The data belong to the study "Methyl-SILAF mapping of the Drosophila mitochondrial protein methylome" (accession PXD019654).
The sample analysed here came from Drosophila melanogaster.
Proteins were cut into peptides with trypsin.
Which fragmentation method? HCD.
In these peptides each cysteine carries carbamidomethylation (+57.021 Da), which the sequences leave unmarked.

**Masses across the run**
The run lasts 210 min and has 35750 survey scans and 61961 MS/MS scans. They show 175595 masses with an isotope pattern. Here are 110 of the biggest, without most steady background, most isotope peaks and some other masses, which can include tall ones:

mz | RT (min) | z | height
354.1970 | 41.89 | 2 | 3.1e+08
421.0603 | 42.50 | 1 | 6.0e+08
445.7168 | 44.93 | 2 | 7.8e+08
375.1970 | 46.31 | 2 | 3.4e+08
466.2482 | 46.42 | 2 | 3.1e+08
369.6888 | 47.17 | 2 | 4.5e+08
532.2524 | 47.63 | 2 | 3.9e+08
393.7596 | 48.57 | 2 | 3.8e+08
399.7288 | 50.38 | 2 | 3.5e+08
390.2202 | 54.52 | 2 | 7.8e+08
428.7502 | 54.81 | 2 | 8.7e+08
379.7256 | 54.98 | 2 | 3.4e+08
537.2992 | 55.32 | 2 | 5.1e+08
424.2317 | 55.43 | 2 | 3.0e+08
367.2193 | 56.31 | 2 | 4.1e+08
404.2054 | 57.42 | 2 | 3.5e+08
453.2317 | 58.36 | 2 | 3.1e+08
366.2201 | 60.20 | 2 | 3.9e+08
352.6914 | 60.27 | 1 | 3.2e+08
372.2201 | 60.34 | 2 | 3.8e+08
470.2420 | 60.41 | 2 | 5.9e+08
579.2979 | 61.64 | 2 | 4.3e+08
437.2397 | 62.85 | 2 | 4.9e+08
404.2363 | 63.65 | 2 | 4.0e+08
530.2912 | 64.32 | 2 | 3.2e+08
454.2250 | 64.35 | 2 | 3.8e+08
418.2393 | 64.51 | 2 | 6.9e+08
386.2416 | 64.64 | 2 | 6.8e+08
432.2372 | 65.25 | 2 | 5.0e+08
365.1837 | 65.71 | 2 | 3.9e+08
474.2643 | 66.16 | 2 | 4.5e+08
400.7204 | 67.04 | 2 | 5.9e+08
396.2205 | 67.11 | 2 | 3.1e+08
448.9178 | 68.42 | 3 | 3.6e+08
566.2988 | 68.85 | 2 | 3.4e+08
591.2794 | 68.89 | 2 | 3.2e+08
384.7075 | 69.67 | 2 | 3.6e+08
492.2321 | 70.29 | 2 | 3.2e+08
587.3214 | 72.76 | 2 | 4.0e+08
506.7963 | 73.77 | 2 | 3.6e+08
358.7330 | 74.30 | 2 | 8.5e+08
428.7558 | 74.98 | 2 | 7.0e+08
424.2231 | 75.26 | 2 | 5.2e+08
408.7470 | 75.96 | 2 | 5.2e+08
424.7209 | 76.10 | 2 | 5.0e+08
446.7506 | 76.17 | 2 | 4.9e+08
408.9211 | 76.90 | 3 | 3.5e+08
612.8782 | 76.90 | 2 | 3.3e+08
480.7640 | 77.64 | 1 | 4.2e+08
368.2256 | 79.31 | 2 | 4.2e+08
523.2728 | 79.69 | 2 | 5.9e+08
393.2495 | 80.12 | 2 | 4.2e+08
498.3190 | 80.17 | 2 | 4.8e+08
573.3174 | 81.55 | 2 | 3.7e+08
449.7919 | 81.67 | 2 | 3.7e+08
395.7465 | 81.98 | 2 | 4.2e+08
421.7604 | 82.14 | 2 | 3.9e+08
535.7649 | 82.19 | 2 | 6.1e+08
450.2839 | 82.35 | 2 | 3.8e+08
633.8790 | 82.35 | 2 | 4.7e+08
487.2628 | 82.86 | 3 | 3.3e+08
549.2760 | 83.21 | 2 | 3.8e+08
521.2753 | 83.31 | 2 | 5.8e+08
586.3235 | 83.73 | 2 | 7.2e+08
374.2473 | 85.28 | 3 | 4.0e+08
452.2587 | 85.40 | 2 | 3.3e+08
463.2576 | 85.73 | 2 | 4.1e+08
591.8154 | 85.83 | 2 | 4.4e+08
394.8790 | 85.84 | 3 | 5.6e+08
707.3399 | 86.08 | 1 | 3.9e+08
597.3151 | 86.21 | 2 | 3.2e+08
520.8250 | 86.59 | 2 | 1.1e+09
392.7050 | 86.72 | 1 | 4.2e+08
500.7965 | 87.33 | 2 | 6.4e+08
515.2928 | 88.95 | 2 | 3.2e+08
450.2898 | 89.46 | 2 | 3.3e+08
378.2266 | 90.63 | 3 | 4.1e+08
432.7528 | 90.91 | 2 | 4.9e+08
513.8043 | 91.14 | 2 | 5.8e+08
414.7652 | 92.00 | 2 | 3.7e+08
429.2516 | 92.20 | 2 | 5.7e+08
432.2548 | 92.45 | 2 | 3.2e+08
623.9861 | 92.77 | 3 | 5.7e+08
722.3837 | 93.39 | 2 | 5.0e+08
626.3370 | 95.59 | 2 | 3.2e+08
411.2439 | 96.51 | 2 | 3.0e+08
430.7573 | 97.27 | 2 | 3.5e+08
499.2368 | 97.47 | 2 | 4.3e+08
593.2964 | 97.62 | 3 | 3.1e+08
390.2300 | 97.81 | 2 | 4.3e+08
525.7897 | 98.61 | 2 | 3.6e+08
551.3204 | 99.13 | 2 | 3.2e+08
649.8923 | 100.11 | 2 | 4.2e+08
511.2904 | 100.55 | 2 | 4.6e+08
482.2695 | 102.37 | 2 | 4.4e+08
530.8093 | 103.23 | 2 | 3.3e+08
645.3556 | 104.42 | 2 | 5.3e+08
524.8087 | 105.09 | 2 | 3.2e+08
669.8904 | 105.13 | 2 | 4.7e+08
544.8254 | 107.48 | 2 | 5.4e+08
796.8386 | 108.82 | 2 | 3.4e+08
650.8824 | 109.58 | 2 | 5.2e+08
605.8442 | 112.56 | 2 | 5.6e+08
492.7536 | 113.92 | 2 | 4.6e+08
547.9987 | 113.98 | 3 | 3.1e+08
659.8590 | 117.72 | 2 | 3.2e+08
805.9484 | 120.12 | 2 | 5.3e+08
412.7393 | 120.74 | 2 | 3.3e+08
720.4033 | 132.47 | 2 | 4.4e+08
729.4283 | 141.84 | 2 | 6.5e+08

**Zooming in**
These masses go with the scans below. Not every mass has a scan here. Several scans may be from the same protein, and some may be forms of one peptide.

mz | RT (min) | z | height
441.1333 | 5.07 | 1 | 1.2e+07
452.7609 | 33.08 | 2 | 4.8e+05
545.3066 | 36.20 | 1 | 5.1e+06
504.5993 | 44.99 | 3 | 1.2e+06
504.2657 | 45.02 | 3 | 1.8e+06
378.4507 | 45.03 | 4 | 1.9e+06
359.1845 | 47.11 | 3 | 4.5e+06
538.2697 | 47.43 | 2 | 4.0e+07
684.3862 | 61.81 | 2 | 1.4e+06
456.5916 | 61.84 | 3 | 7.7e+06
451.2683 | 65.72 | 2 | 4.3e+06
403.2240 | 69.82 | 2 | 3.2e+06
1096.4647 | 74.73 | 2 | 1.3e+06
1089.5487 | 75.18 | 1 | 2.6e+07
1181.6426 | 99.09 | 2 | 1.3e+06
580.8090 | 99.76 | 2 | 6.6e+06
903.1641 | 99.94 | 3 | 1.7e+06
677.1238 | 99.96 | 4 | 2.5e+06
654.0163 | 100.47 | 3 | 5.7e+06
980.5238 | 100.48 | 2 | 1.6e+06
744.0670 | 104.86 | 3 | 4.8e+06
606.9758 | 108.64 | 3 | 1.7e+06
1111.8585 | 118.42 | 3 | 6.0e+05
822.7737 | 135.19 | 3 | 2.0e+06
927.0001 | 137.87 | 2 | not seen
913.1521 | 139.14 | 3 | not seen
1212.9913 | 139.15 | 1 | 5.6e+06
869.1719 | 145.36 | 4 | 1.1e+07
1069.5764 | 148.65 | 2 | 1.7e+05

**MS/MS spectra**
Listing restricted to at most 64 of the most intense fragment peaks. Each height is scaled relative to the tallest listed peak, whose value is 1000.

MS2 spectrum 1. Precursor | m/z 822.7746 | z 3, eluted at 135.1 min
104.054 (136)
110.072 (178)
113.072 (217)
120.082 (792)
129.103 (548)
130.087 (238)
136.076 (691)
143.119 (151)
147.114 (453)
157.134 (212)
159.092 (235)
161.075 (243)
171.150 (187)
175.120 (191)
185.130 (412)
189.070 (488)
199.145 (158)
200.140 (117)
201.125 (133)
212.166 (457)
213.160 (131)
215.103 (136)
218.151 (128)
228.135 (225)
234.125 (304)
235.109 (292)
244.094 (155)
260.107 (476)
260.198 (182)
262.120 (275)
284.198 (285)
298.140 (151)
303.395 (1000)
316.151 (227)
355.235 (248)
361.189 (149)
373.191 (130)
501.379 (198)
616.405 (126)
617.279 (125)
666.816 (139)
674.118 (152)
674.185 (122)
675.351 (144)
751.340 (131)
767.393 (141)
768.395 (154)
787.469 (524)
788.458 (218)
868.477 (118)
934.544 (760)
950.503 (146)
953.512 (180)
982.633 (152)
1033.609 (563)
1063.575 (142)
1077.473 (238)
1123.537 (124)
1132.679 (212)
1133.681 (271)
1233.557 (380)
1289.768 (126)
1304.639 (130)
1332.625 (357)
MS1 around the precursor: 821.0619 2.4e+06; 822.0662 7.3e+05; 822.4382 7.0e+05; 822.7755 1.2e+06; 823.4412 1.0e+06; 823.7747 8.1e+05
Peptide: unknown

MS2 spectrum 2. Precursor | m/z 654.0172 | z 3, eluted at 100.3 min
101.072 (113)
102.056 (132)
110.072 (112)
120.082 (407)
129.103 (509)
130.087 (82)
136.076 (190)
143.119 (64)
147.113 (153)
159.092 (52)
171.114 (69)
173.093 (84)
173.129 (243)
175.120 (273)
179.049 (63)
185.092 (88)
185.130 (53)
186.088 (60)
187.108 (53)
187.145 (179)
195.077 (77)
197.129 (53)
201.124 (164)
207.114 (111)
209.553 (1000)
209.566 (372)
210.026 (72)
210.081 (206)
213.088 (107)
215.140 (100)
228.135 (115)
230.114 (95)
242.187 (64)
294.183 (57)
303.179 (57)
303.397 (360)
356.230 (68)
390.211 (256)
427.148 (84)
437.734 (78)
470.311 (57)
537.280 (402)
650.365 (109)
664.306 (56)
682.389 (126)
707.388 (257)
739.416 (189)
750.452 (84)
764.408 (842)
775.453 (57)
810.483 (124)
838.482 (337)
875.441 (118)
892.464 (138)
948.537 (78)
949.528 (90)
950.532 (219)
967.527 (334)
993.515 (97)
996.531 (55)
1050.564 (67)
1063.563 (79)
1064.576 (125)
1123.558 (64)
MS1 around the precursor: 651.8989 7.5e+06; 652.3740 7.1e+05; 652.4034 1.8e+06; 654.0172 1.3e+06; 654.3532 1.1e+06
Peptide: SLIRPDGVETQGGLFSQR - 0.99
Source protein: SURF1-like protein (Surf1, Q9U4F3)
Peak identities: 175.120: y1, 303.179: y2, 390.211: y3, 537.280: y4, 650.365: y5, 707.388: y6, 764.408: y7, 892.464: y8, 993.515: y9, 201.124: b2, 470.311: b4, 682.389: b6, 739.416: b7, 838.482: b8, 967.527: b9, 875.441: y8-17, 437.734: y8-18^2+, 1050.564: b10-18, 173.129: a2, 810.483: a8, 143.119: internal GL-28, 171.114: internal GL, 185.092: internal PD-28, 186.088: internal QG, 213.088: internal PD, 228.135: internal GGL, 230.114: internal TQ, 101.072: Q immonium, 102.056: E immonium, 120.082: F immonium

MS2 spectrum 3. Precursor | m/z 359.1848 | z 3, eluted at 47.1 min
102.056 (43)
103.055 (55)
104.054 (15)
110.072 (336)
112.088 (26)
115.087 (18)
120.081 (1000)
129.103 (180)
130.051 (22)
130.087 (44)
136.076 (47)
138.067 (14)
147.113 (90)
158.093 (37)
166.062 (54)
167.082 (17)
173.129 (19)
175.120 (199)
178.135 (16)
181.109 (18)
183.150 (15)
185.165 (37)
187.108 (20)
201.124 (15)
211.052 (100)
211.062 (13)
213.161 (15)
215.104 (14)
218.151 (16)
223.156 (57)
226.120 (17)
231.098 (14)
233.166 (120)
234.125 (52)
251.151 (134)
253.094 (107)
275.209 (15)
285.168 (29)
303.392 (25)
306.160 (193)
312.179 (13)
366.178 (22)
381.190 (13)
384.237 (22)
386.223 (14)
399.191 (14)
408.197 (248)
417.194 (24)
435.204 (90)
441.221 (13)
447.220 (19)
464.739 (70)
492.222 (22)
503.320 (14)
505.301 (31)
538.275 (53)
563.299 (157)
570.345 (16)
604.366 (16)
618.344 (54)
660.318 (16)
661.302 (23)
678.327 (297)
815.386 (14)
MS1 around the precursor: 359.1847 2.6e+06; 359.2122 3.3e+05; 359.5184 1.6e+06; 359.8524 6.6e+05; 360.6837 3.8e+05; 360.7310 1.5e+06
Peptide: FLHDKEMR - 0.99
Source protein: SURF1-like protein (Surf1, Q9U4F3)
Peak identities: 175.120: y1, 306.160: y2, 435.204: y3, 563.299: y4, 678.327: y5, 815.386: y6, 408.197: y6^2+, 464.739: y7^2+, 158.093: y1-17, 417.194: y3-18, 660.318: y5-18, 661.302: y5-17, 399.191: y6-18^2+, 233.166: a2, 538.275: precursor^2+, 223.156: internal LH-28, 251.151: internal LH, 253.094: internal HD, 366.178: internal LHD, 381.190: internal HDK, 102.056: E immonium, 104.054: M immonium, 110.072: H immonium, 112.088: R-17 immonium, 120.081: F immonium

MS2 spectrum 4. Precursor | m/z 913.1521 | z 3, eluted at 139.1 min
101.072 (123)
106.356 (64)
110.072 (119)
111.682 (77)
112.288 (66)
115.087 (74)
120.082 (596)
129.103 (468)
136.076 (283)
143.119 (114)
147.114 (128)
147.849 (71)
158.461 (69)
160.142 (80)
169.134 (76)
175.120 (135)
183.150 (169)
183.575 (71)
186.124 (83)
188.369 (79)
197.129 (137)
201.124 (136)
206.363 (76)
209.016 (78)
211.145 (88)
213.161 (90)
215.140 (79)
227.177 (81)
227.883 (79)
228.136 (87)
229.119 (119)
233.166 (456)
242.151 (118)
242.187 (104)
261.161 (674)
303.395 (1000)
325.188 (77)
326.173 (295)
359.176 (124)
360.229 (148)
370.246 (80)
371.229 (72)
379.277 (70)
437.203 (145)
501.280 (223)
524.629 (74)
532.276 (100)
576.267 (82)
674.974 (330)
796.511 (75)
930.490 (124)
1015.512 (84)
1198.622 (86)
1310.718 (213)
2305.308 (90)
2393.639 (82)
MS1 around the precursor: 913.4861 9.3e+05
Peptide: no reliable match

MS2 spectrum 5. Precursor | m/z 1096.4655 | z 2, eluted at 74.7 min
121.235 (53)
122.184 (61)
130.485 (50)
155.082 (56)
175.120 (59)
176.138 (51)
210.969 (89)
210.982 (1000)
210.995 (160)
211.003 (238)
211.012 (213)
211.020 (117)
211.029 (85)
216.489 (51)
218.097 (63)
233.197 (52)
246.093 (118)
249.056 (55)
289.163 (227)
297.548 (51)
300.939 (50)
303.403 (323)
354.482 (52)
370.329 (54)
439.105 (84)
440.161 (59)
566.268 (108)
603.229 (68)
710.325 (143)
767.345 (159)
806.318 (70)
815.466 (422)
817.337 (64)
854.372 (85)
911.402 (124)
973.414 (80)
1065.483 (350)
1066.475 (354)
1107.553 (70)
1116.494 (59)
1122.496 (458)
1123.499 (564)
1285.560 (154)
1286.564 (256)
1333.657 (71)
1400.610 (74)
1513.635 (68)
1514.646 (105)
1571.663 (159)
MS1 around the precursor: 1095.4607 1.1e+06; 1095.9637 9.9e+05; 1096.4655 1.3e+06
Peptide: no reliable match

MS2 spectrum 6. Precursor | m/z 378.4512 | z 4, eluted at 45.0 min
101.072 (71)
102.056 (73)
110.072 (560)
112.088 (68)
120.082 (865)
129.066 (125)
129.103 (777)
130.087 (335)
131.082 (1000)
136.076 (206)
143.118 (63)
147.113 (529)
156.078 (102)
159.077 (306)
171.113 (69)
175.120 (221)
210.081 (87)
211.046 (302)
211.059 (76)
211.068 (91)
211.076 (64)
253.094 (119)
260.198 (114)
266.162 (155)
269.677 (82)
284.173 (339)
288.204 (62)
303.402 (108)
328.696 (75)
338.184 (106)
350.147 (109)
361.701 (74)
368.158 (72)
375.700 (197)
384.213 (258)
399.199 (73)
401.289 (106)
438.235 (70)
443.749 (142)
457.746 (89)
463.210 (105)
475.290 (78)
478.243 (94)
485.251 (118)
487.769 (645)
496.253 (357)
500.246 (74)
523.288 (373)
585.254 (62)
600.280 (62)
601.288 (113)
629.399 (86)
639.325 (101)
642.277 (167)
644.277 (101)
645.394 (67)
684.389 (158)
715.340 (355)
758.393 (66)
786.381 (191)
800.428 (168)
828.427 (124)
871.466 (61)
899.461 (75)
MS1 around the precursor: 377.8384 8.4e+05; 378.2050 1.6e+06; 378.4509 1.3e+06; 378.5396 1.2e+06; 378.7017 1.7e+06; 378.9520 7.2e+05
Peptide: KGEARPQFTPDHK - 0.99
Source protein: SURF1-like protein (Surf1, Q9U4F3)
Peak identities: 147.113: y1, 284.173: y2, 399.199: y3, 496.253: y4, 384.213: b7^2+, 457.746: b8^2+, 129.103: y1-18, 130.087: y1-17, 266.162: y2-18, 478.243: y4-18, 375.700: b7-17^2+, 350.147: internal PDH, 101.072: Q immonium, 102.056: E immonium, 110.072: H immonium, 112.088: R-17 immonium, 120.082: F immonium

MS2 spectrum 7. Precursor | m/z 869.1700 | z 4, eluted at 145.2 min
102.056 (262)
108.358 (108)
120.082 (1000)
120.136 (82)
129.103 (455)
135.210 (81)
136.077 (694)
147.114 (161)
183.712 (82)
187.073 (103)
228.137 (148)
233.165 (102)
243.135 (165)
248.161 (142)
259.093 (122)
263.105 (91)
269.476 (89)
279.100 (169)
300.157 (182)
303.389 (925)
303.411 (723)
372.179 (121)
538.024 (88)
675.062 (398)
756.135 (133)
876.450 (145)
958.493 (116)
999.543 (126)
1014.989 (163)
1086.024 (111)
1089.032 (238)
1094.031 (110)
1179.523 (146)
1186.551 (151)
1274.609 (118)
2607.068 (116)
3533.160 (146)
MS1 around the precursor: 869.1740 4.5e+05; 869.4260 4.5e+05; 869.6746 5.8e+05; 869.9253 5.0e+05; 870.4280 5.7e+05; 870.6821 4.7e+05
Peptide: no confident match

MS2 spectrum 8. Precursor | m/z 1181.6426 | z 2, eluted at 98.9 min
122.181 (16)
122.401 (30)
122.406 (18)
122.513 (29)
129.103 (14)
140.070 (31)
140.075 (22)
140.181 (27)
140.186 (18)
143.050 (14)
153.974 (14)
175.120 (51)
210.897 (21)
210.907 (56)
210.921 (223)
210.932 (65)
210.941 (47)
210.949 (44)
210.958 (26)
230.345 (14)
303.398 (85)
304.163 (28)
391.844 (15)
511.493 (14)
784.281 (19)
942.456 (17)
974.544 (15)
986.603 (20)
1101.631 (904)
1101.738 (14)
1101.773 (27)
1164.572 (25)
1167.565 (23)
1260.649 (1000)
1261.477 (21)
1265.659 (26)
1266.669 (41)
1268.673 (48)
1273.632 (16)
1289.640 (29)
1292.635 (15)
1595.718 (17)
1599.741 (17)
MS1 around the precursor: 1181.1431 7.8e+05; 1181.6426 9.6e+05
Peptide: no peptide assigned

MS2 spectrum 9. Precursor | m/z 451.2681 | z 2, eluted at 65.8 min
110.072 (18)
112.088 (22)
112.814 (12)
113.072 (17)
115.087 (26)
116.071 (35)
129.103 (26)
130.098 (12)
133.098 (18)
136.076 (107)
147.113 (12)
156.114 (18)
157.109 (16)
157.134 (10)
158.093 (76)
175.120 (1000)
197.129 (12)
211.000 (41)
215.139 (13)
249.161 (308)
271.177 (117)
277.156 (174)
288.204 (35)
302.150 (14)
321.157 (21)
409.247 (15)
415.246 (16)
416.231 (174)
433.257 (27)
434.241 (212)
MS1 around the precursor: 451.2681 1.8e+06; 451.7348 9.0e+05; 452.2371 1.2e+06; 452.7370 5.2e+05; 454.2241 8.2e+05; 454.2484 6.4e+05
Peptide: unassigned

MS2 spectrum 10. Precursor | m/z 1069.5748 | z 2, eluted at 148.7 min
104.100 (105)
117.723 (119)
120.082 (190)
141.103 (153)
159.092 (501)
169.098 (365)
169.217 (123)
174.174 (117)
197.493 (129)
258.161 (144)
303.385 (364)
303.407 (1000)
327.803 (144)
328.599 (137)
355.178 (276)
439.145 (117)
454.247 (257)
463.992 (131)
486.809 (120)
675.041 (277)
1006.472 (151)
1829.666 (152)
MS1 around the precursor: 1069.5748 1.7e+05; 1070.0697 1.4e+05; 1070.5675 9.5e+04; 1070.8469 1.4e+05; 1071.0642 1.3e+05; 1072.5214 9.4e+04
Peptide: no reliable match

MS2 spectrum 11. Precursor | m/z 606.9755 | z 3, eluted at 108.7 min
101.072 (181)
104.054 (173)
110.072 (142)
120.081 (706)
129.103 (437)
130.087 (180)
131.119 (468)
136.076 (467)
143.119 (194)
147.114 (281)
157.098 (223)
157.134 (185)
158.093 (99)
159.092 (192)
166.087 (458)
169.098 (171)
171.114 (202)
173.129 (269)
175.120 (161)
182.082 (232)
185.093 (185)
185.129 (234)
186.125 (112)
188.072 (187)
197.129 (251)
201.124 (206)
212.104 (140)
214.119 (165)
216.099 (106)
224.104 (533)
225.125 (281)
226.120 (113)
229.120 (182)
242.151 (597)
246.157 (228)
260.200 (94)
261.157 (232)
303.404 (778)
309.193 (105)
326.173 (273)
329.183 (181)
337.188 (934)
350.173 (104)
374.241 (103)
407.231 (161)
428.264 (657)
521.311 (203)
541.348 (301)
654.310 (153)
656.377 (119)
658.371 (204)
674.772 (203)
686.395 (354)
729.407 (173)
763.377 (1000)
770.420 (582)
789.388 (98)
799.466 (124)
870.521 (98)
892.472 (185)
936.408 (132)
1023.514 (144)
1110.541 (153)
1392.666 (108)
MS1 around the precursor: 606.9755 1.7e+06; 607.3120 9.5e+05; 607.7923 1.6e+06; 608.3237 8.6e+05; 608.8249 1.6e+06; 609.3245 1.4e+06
Peptide: IQSPGGPASMYAHFLNK via the M+1 peak - 0.99
Source protein: GH14121p (Dmel\CG8043, Q9VHN4)
Peak identities: 147.114: y1, 261.157: y2, 374.241: y3, 521.311: y4, 658.371: y5, 729.407: y6, 892.472: y7, 1023.514: y8, 1110.541: y9, 242.151: b2, 329.183: b3, 129.103: y1-18, 130.087: y1-17, 225.125: b2-17, 212.104: internal PGG, 226.120: internal GPA, 101.072: Q immonium, 104.054: M immonium, 110.072: H immonium, 120.081: F immonium, 136.076: Y immonium

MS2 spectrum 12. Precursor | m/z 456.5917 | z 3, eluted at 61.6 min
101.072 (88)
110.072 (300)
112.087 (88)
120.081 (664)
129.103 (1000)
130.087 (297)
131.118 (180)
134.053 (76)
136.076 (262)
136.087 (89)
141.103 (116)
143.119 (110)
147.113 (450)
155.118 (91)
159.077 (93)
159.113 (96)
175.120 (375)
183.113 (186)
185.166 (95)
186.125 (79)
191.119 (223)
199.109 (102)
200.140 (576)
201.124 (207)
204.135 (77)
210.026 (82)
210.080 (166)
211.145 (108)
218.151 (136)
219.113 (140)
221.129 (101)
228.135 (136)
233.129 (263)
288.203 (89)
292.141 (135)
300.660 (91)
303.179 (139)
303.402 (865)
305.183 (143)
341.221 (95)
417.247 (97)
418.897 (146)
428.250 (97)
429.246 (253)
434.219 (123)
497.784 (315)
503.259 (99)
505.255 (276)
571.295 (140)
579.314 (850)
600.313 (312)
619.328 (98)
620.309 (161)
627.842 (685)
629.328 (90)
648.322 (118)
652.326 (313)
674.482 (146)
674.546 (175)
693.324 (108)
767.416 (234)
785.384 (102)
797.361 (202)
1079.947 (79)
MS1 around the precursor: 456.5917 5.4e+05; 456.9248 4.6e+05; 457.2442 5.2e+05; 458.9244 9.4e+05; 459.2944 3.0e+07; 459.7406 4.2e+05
Peptide: IPYARPVGPNQR - 0.99
Source protein: GH14121p (Dmel\CG8043, Q9VHN4)
Peak identities: 175.120: y1, 303.179: y2, 571.295: y5, 767.416: y7, 497.784: y9^2+, 579.314: y10^2+, 627.842: y11^2+, 418.897: y11^3+, 211.145: b2, 619.328: y11-17^2+, 101.072: Q immonium, 112.087: R-17 immonium, 136.076: Y immonium

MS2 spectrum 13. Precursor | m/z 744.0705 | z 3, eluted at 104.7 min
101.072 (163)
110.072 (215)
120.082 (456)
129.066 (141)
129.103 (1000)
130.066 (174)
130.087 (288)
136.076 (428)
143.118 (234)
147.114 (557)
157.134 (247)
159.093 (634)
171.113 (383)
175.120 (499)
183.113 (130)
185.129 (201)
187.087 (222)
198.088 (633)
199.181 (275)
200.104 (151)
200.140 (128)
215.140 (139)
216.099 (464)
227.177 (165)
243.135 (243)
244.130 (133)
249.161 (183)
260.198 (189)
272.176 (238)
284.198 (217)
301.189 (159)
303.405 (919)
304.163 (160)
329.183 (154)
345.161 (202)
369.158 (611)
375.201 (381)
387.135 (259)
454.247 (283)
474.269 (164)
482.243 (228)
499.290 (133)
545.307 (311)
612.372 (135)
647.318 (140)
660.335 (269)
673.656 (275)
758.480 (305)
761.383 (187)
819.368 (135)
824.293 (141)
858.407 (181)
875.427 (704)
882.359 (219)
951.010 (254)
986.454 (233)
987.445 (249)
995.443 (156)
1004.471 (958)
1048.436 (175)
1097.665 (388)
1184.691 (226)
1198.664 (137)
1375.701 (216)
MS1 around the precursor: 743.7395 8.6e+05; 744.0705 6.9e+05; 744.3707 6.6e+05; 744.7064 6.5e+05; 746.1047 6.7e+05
Peptide: no confident match

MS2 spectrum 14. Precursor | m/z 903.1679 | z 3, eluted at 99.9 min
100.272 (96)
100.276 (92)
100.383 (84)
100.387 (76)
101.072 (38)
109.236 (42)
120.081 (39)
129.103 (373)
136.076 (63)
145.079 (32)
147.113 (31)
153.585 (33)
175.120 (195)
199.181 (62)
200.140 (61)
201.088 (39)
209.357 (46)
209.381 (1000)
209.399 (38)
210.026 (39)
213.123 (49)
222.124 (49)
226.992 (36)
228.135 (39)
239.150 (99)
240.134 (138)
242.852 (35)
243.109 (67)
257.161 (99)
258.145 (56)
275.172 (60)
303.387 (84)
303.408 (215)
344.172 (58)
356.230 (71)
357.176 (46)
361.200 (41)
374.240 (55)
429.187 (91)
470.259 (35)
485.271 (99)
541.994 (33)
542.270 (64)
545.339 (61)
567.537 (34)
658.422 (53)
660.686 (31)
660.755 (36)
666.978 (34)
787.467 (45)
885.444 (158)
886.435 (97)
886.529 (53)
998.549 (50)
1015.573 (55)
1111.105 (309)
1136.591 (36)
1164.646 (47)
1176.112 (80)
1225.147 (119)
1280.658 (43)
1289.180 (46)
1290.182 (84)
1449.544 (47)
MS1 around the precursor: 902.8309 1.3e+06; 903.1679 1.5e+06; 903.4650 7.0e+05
Peptide: KQVEPETRPLGQQQAEVELTAVVR via the M+2 peak - 0.90
Source protein: SURF1-like protein (Surf1, Q9U4F3)
Peak identities: 175.120: y1, 545.339: y5, 658.422: y6, 787.467: y7, 886.529: y8, 1015.573: y9, 1111.105: y20^2+, 1225.147: y22^2+, 1289.180: y23^2+, 257.161: b2, 356.230: b3, 485.271: b4, 998.549: y9-17, 1280.658: y23-17^2+, 239.150: b2-18, 240.134: b2-17, 357.176: internal QVE, 101.072: Q immonium

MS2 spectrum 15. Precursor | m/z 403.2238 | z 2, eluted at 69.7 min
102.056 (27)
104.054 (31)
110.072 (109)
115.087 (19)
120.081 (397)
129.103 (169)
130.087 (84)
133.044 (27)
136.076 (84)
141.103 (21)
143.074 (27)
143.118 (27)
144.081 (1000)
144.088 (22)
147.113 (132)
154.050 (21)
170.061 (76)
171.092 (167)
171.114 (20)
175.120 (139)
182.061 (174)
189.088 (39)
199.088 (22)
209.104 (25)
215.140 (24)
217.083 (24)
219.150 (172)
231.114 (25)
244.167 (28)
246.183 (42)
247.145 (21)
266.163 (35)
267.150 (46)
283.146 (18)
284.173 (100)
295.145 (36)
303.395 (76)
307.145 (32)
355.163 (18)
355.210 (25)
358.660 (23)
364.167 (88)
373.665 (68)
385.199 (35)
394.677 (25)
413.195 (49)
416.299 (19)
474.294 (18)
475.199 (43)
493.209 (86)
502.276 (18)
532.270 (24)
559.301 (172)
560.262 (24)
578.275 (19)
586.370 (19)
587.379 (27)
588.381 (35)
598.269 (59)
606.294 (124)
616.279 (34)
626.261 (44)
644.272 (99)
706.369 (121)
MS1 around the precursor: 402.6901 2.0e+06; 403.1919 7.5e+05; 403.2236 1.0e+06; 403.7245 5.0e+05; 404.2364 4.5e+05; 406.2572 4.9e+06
Peptide: VFGFAHK - 0.99
Source protein: GH14121p (Dmel\CG8043, Q9VHN4)
Peak identities: 147.113: y1, 284.173: y2, 355.210: y3, 502.276: y4, 559.301: y5, 706.369: y6, 247.145: b2, 129.103: y1-18, 130.087: y1-17, 266.163: y2-18, 219.150: a2, 413.195: internal GFAH, 110.072: H immonium, 120.081: F immonium

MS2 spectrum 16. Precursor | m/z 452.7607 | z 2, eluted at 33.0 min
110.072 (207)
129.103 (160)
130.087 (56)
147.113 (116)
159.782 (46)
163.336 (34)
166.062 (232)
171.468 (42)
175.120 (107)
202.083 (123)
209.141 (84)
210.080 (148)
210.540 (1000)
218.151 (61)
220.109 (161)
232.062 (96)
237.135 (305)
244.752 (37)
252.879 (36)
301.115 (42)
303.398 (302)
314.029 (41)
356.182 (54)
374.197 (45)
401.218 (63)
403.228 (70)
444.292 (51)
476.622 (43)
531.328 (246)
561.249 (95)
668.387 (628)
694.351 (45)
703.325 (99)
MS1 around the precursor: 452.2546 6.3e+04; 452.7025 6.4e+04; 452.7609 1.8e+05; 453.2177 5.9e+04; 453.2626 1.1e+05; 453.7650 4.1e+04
Peptide: VHHSGVIR - 0.95
Source protein: GH14121p (Dmel\CG8043, Q9VHN4)
Peak identities: 175.120: y1, 444.292: y4, 531.328: y5, 668.387: y6, 403.228: y7^2+, 237.135: b2, 374.197: b3, 356.182: b3-18, 209.141: a2, 110.072: H immonium

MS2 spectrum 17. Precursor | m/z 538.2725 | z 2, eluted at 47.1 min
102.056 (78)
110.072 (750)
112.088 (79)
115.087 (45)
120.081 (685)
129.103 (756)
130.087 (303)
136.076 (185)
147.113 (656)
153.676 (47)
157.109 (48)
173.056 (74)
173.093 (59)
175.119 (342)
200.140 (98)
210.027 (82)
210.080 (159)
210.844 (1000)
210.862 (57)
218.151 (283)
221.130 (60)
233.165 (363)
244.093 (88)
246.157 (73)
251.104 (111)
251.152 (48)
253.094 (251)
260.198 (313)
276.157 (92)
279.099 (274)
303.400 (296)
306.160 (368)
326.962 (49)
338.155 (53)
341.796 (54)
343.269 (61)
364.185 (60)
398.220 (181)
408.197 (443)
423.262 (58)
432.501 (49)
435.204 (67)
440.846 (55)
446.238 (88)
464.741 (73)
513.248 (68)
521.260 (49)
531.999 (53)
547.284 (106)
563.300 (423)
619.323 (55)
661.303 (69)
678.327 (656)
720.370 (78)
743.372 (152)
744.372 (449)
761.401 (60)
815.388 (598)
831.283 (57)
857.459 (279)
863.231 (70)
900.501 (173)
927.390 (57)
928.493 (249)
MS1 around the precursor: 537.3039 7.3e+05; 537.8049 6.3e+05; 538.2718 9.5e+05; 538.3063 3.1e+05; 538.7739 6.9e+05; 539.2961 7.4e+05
The same neutral mass as scan 3, at another charge and at about the same time. The peaks in common include that scan's y1, y2, y3, y4, y5, y6, y6^2+ and y7^2+.
Peptide: FLHDKEMR - 0.99
Source protein: SURF1-like protein (Surf1, Q9U4F3)
Peak identities: 175.119: y1, 306.160: y2, 435.204: y3, 563.300: y4, 678.327: y5, 815.388: y6, 408.197: y6^2+, 464.741: y7^2+, 398.220: b3, 513.248: b4, 157.109: y1-18, 661.303: y5-17, 233.165: a2, 102.056: E immonium, 110.072: H immonium, 112.088: R-17 immonium, 120.081: F immonium

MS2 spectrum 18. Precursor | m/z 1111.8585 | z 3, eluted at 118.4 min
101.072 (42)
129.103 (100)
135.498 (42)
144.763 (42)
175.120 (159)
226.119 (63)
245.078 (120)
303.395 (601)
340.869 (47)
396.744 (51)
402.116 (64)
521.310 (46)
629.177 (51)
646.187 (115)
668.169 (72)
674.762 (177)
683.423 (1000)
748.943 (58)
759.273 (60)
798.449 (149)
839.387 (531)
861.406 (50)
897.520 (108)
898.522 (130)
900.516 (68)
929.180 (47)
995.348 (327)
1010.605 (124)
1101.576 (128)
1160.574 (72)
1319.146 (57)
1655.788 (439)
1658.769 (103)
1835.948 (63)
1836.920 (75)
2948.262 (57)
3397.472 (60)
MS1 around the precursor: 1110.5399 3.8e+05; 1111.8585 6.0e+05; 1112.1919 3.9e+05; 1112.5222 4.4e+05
Peptide: no confident match

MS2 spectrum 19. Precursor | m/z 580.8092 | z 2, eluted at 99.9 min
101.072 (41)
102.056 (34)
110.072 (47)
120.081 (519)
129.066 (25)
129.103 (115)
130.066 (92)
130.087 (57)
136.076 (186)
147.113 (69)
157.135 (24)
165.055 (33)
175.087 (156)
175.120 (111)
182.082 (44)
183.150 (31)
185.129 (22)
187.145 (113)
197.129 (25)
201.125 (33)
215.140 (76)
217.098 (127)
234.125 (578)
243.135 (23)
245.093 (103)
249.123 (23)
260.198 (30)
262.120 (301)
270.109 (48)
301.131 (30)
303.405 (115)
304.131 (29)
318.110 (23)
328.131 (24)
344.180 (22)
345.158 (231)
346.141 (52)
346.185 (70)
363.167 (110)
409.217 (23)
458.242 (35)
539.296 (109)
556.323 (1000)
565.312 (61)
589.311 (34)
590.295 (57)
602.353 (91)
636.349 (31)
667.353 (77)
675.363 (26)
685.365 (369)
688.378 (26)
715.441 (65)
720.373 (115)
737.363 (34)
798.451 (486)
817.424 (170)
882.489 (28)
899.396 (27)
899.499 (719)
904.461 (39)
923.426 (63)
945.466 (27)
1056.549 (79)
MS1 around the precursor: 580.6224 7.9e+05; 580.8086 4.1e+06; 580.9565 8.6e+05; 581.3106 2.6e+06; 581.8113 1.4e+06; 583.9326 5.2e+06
Peptide: NFTLEPLGNR - 0.99
Source protein: GH14121p (Dmel\CG8043, Q9VHN4)
Peak identities: 175.120: y1, 346.185: y3, 556.323: y5, 685.365: y6, 798.451: y7, 899.499: y8, 262.120: b2, 363.167: b3, 539.296: y5-17, 667.353: y6-18, 245.093: b2-17, 345.158: b3-18, 346.141: b3-17, 458.242: b4-18, 234.125: a2, 187.145: internal TL-28, 197.129: internal TL-18, 215.140: internal TL, 243.135: internal LE, 249.123: internal FT, 344.180: internal TLE, 102.056: E immonium, 120.081: F immonium
Probable co-eluting peptide: KGQEFFADPPRVDAY, 3+, precursor 580.62. Ions: 182.082: y1, 590.295: b5, 720.373: y6, 737.363: b6, 817.424: y7, 923.426: b8

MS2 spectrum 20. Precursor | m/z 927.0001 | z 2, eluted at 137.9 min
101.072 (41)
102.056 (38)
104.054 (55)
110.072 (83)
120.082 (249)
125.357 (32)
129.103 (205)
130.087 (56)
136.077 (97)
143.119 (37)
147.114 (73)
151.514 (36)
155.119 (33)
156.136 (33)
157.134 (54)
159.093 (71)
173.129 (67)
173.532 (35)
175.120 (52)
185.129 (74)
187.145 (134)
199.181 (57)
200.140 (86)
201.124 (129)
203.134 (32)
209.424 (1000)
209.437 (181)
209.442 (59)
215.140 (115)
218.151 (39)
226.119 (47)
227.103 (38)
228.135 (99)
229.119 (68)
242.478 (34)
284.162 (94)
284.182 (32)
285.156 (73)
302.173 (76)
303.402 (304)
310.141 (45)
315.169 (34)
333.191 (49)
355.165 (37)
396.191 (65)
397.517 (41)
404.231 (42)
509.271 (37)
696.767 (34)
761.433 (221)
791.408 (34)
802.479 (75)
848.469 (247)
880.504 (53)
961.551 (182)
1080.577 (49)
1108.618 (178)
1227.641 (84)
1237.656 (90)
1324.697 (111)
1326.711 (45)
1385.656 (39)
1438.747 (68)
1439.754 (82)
Peptide: TLSLNSEFLSPFALSAR - 0.99
Source protein: Protein phosphatase (Dmel\CG12091, Q9W0E2)
Peak identities: 175.120: y1, 333.191: y3, 761.433: y7, 848.469: y8, 961.551: y9, 1108.618: y10, 1237.656: y11, 1324.697: y12, 1438.747: y13, 215.140: b2, 302.173: b3, 284.162: b3-18, 187.145: a2, 315.169: internal SLN, 102.056: E immonium, 120.082: F immonium, 1439.754: y13 isotope

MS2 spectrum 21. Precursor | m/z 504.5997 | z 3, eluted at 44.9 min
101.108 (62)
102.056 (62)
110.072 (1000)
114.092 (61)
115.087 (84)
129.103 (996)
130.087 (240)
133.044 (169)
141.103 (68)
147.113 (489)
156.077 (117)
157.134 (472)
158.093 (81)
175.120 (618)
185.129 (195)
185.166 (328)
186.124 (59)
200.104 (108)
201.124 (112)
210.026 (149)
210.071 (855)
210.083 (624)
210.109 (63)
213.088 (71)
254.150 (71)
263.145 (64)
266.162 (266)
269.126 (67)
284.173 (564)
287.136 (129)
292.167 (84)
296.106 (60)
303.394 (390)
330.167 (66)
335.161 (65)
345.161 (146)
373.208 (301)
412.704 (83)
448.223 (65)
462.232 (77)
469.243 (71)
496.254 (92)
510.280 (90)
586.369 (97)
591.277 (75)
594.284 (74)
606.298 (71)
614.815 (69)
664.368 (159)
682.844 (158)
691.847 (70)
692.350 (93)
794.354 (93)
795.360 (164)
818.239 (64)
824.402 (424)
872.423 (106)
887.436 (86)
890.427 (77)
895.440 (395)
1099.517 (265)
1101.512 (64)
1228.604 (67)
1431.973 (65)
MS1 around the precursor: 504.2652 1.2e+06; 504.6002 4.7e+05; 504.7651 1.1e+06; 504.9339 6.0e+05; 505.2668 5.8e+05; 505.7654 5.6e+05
Peptide: KGEARPQFTPDHK via the M+1 peak - 0.99
Source protein: SURF1-like protein (Surf1, Q9U4F3)
Peak identities: 147.113: y1, 284.173: y2, 200.104: y3^2+, 496.254: y4, 872.423: y7, 691.847: y12^2+, 186.124: b2, 682.844: b12^2+, 129.103: y1-18, 130.087: y1-17, 266.162: y2-18, 263.145: b5-17^2+, 101.108: a1, 102.056: E immonium, 110.072: H immonium, 692.350: y12^2+ isotope

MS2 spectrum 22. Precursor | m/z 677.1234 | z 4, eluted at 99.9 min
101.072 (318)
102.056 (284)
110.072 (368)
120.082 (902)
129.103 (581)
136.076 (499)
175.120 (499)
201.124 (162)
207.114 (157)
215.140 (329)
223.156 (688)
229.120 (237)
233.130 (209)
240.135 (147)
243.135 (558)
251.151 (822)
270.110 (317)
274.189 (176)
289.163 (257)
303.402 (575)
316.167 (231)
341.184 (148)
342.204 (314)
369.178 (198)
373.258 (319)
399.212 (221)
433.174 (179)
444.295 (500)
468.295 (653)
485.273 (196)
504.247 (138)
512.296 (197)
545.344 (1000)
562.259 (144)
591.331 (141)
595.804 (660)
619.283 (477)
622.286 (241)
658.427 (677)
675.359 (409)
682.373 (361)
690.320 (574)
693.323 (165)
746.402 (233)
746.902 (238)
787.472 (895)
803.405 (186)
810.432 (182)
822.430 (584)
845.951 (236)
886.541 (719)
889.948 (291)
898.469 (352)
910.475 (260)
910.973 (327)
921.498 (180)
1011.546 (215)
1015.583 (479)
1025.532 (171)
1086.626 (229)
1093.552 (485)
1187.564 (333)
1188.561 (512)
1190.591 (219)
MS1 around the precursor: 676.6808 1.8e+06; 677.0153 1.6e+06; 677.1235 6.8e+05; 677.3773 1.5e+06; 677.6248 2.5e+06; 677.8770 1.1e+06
Peptide: KQVEPETRPLGQQQAEVELTAVVR - 0.99
Source protein: SURF1-like protein (Surf1, Q9U4F3)
Peak identities: 175.120: y1, 274.189: y2, 373.258: y3, 444.295: y4, 545.344: y5, 658.427: y6, 787.472: y7, 886.541: y8, 1015.583: y9, 1086.626: y10, 485.273: b4, 682.373: b12^2+, 746.402: b13^2+, 810.432: b14^2+, 845.951: b15^2+, 910.475: b16^2+, 240.135: b2-17, 342.204: internal VEL, 468.295: internal TRPL, 101.072: Q immonium, 102.056: E immonium, 746.902: b13^2+ isotope, 910.973: b16^2+ isotope

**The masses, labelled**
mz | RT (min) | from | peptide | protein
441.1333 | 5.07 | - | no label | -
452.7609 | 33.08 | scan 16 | VHHSGVIR | GH14121p (Q9VHN4)
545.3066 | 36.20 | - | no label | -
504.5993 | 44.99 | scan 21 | KGEARPQFTPDHK via the M+1 peak | Surf1
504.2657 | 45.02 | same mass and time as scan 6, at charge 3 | KGEARPQFTPDHK | Surf1
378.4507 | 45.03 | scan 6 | KGEARPQFTPDHK | Surf1
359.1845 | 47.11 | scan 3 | FLHDKEMR | Surf1
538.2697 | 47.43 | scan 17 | FLHDKEMR | Surf1
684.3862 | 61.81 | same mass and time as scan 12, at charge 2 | IPYARPVGPNQR | GH14121p (Q9VHN4)
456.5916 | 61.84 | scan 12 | IPYARPVGPNQR | GH14121p (Q9VHN4)
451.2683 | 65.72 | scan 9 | no label | -
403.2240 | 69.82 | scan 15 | VFGFAHK | GH14121p (Q9VHN4)
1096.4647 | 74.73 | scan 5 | no label | -
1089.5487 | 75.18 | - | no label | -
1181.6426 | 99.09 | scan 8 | no label | -
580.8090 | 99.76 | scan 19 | NFTLEPLGNR | GH14121p (Q9VHN4)
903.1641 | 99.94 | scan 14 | KQVEPETRPLGQQQAEVELTAVVR via the M+2 peak | Surf1
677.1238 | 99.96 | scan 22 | KQVEPETRPLGQQQAEVELTAVVR | Surf1
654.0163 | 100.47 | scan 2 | SLIRPDGVETQGGLFSQR | Surf1
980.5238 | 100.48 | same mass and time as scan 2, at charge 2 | SLIRPDGVETQGGLFSQR | Surf1
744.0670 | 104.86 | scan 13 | no label | -
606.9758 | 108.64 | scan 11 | IQSPGGPASMYAHFLNK via the M+1 peak | GH14121p (Q9VHN4)
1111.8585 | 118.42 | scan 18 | no label | -
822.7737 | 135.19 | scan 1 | no label | -
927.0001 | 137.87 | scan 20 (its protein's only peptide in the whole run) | TLSLNSEFLSPFALSAR | Protein phosphatase (Q9W0E2) (rests on one peptide)
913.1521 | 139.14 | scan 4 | no label | -
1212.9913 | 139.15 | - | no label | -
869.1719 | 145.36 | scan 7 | no label | -
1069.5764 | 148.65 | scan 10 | no label | -

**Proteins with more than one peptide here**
- Scans 2, 3, 6, 14, 17, 21 and 22: 4 peptides of SURF1-like protein (Surf1, Q9U4F3). These scans cover residues 127-134, 139-156 and 187-223 of its 300 residues.
- Scans 11, 12, 15, 16 and 19: 5 peptides of GH14121p (Dmel\CG8043, Q9VHN4). These scans cover residues 25-46, 71-87, 257-264 and 295-301 of its 348 residues.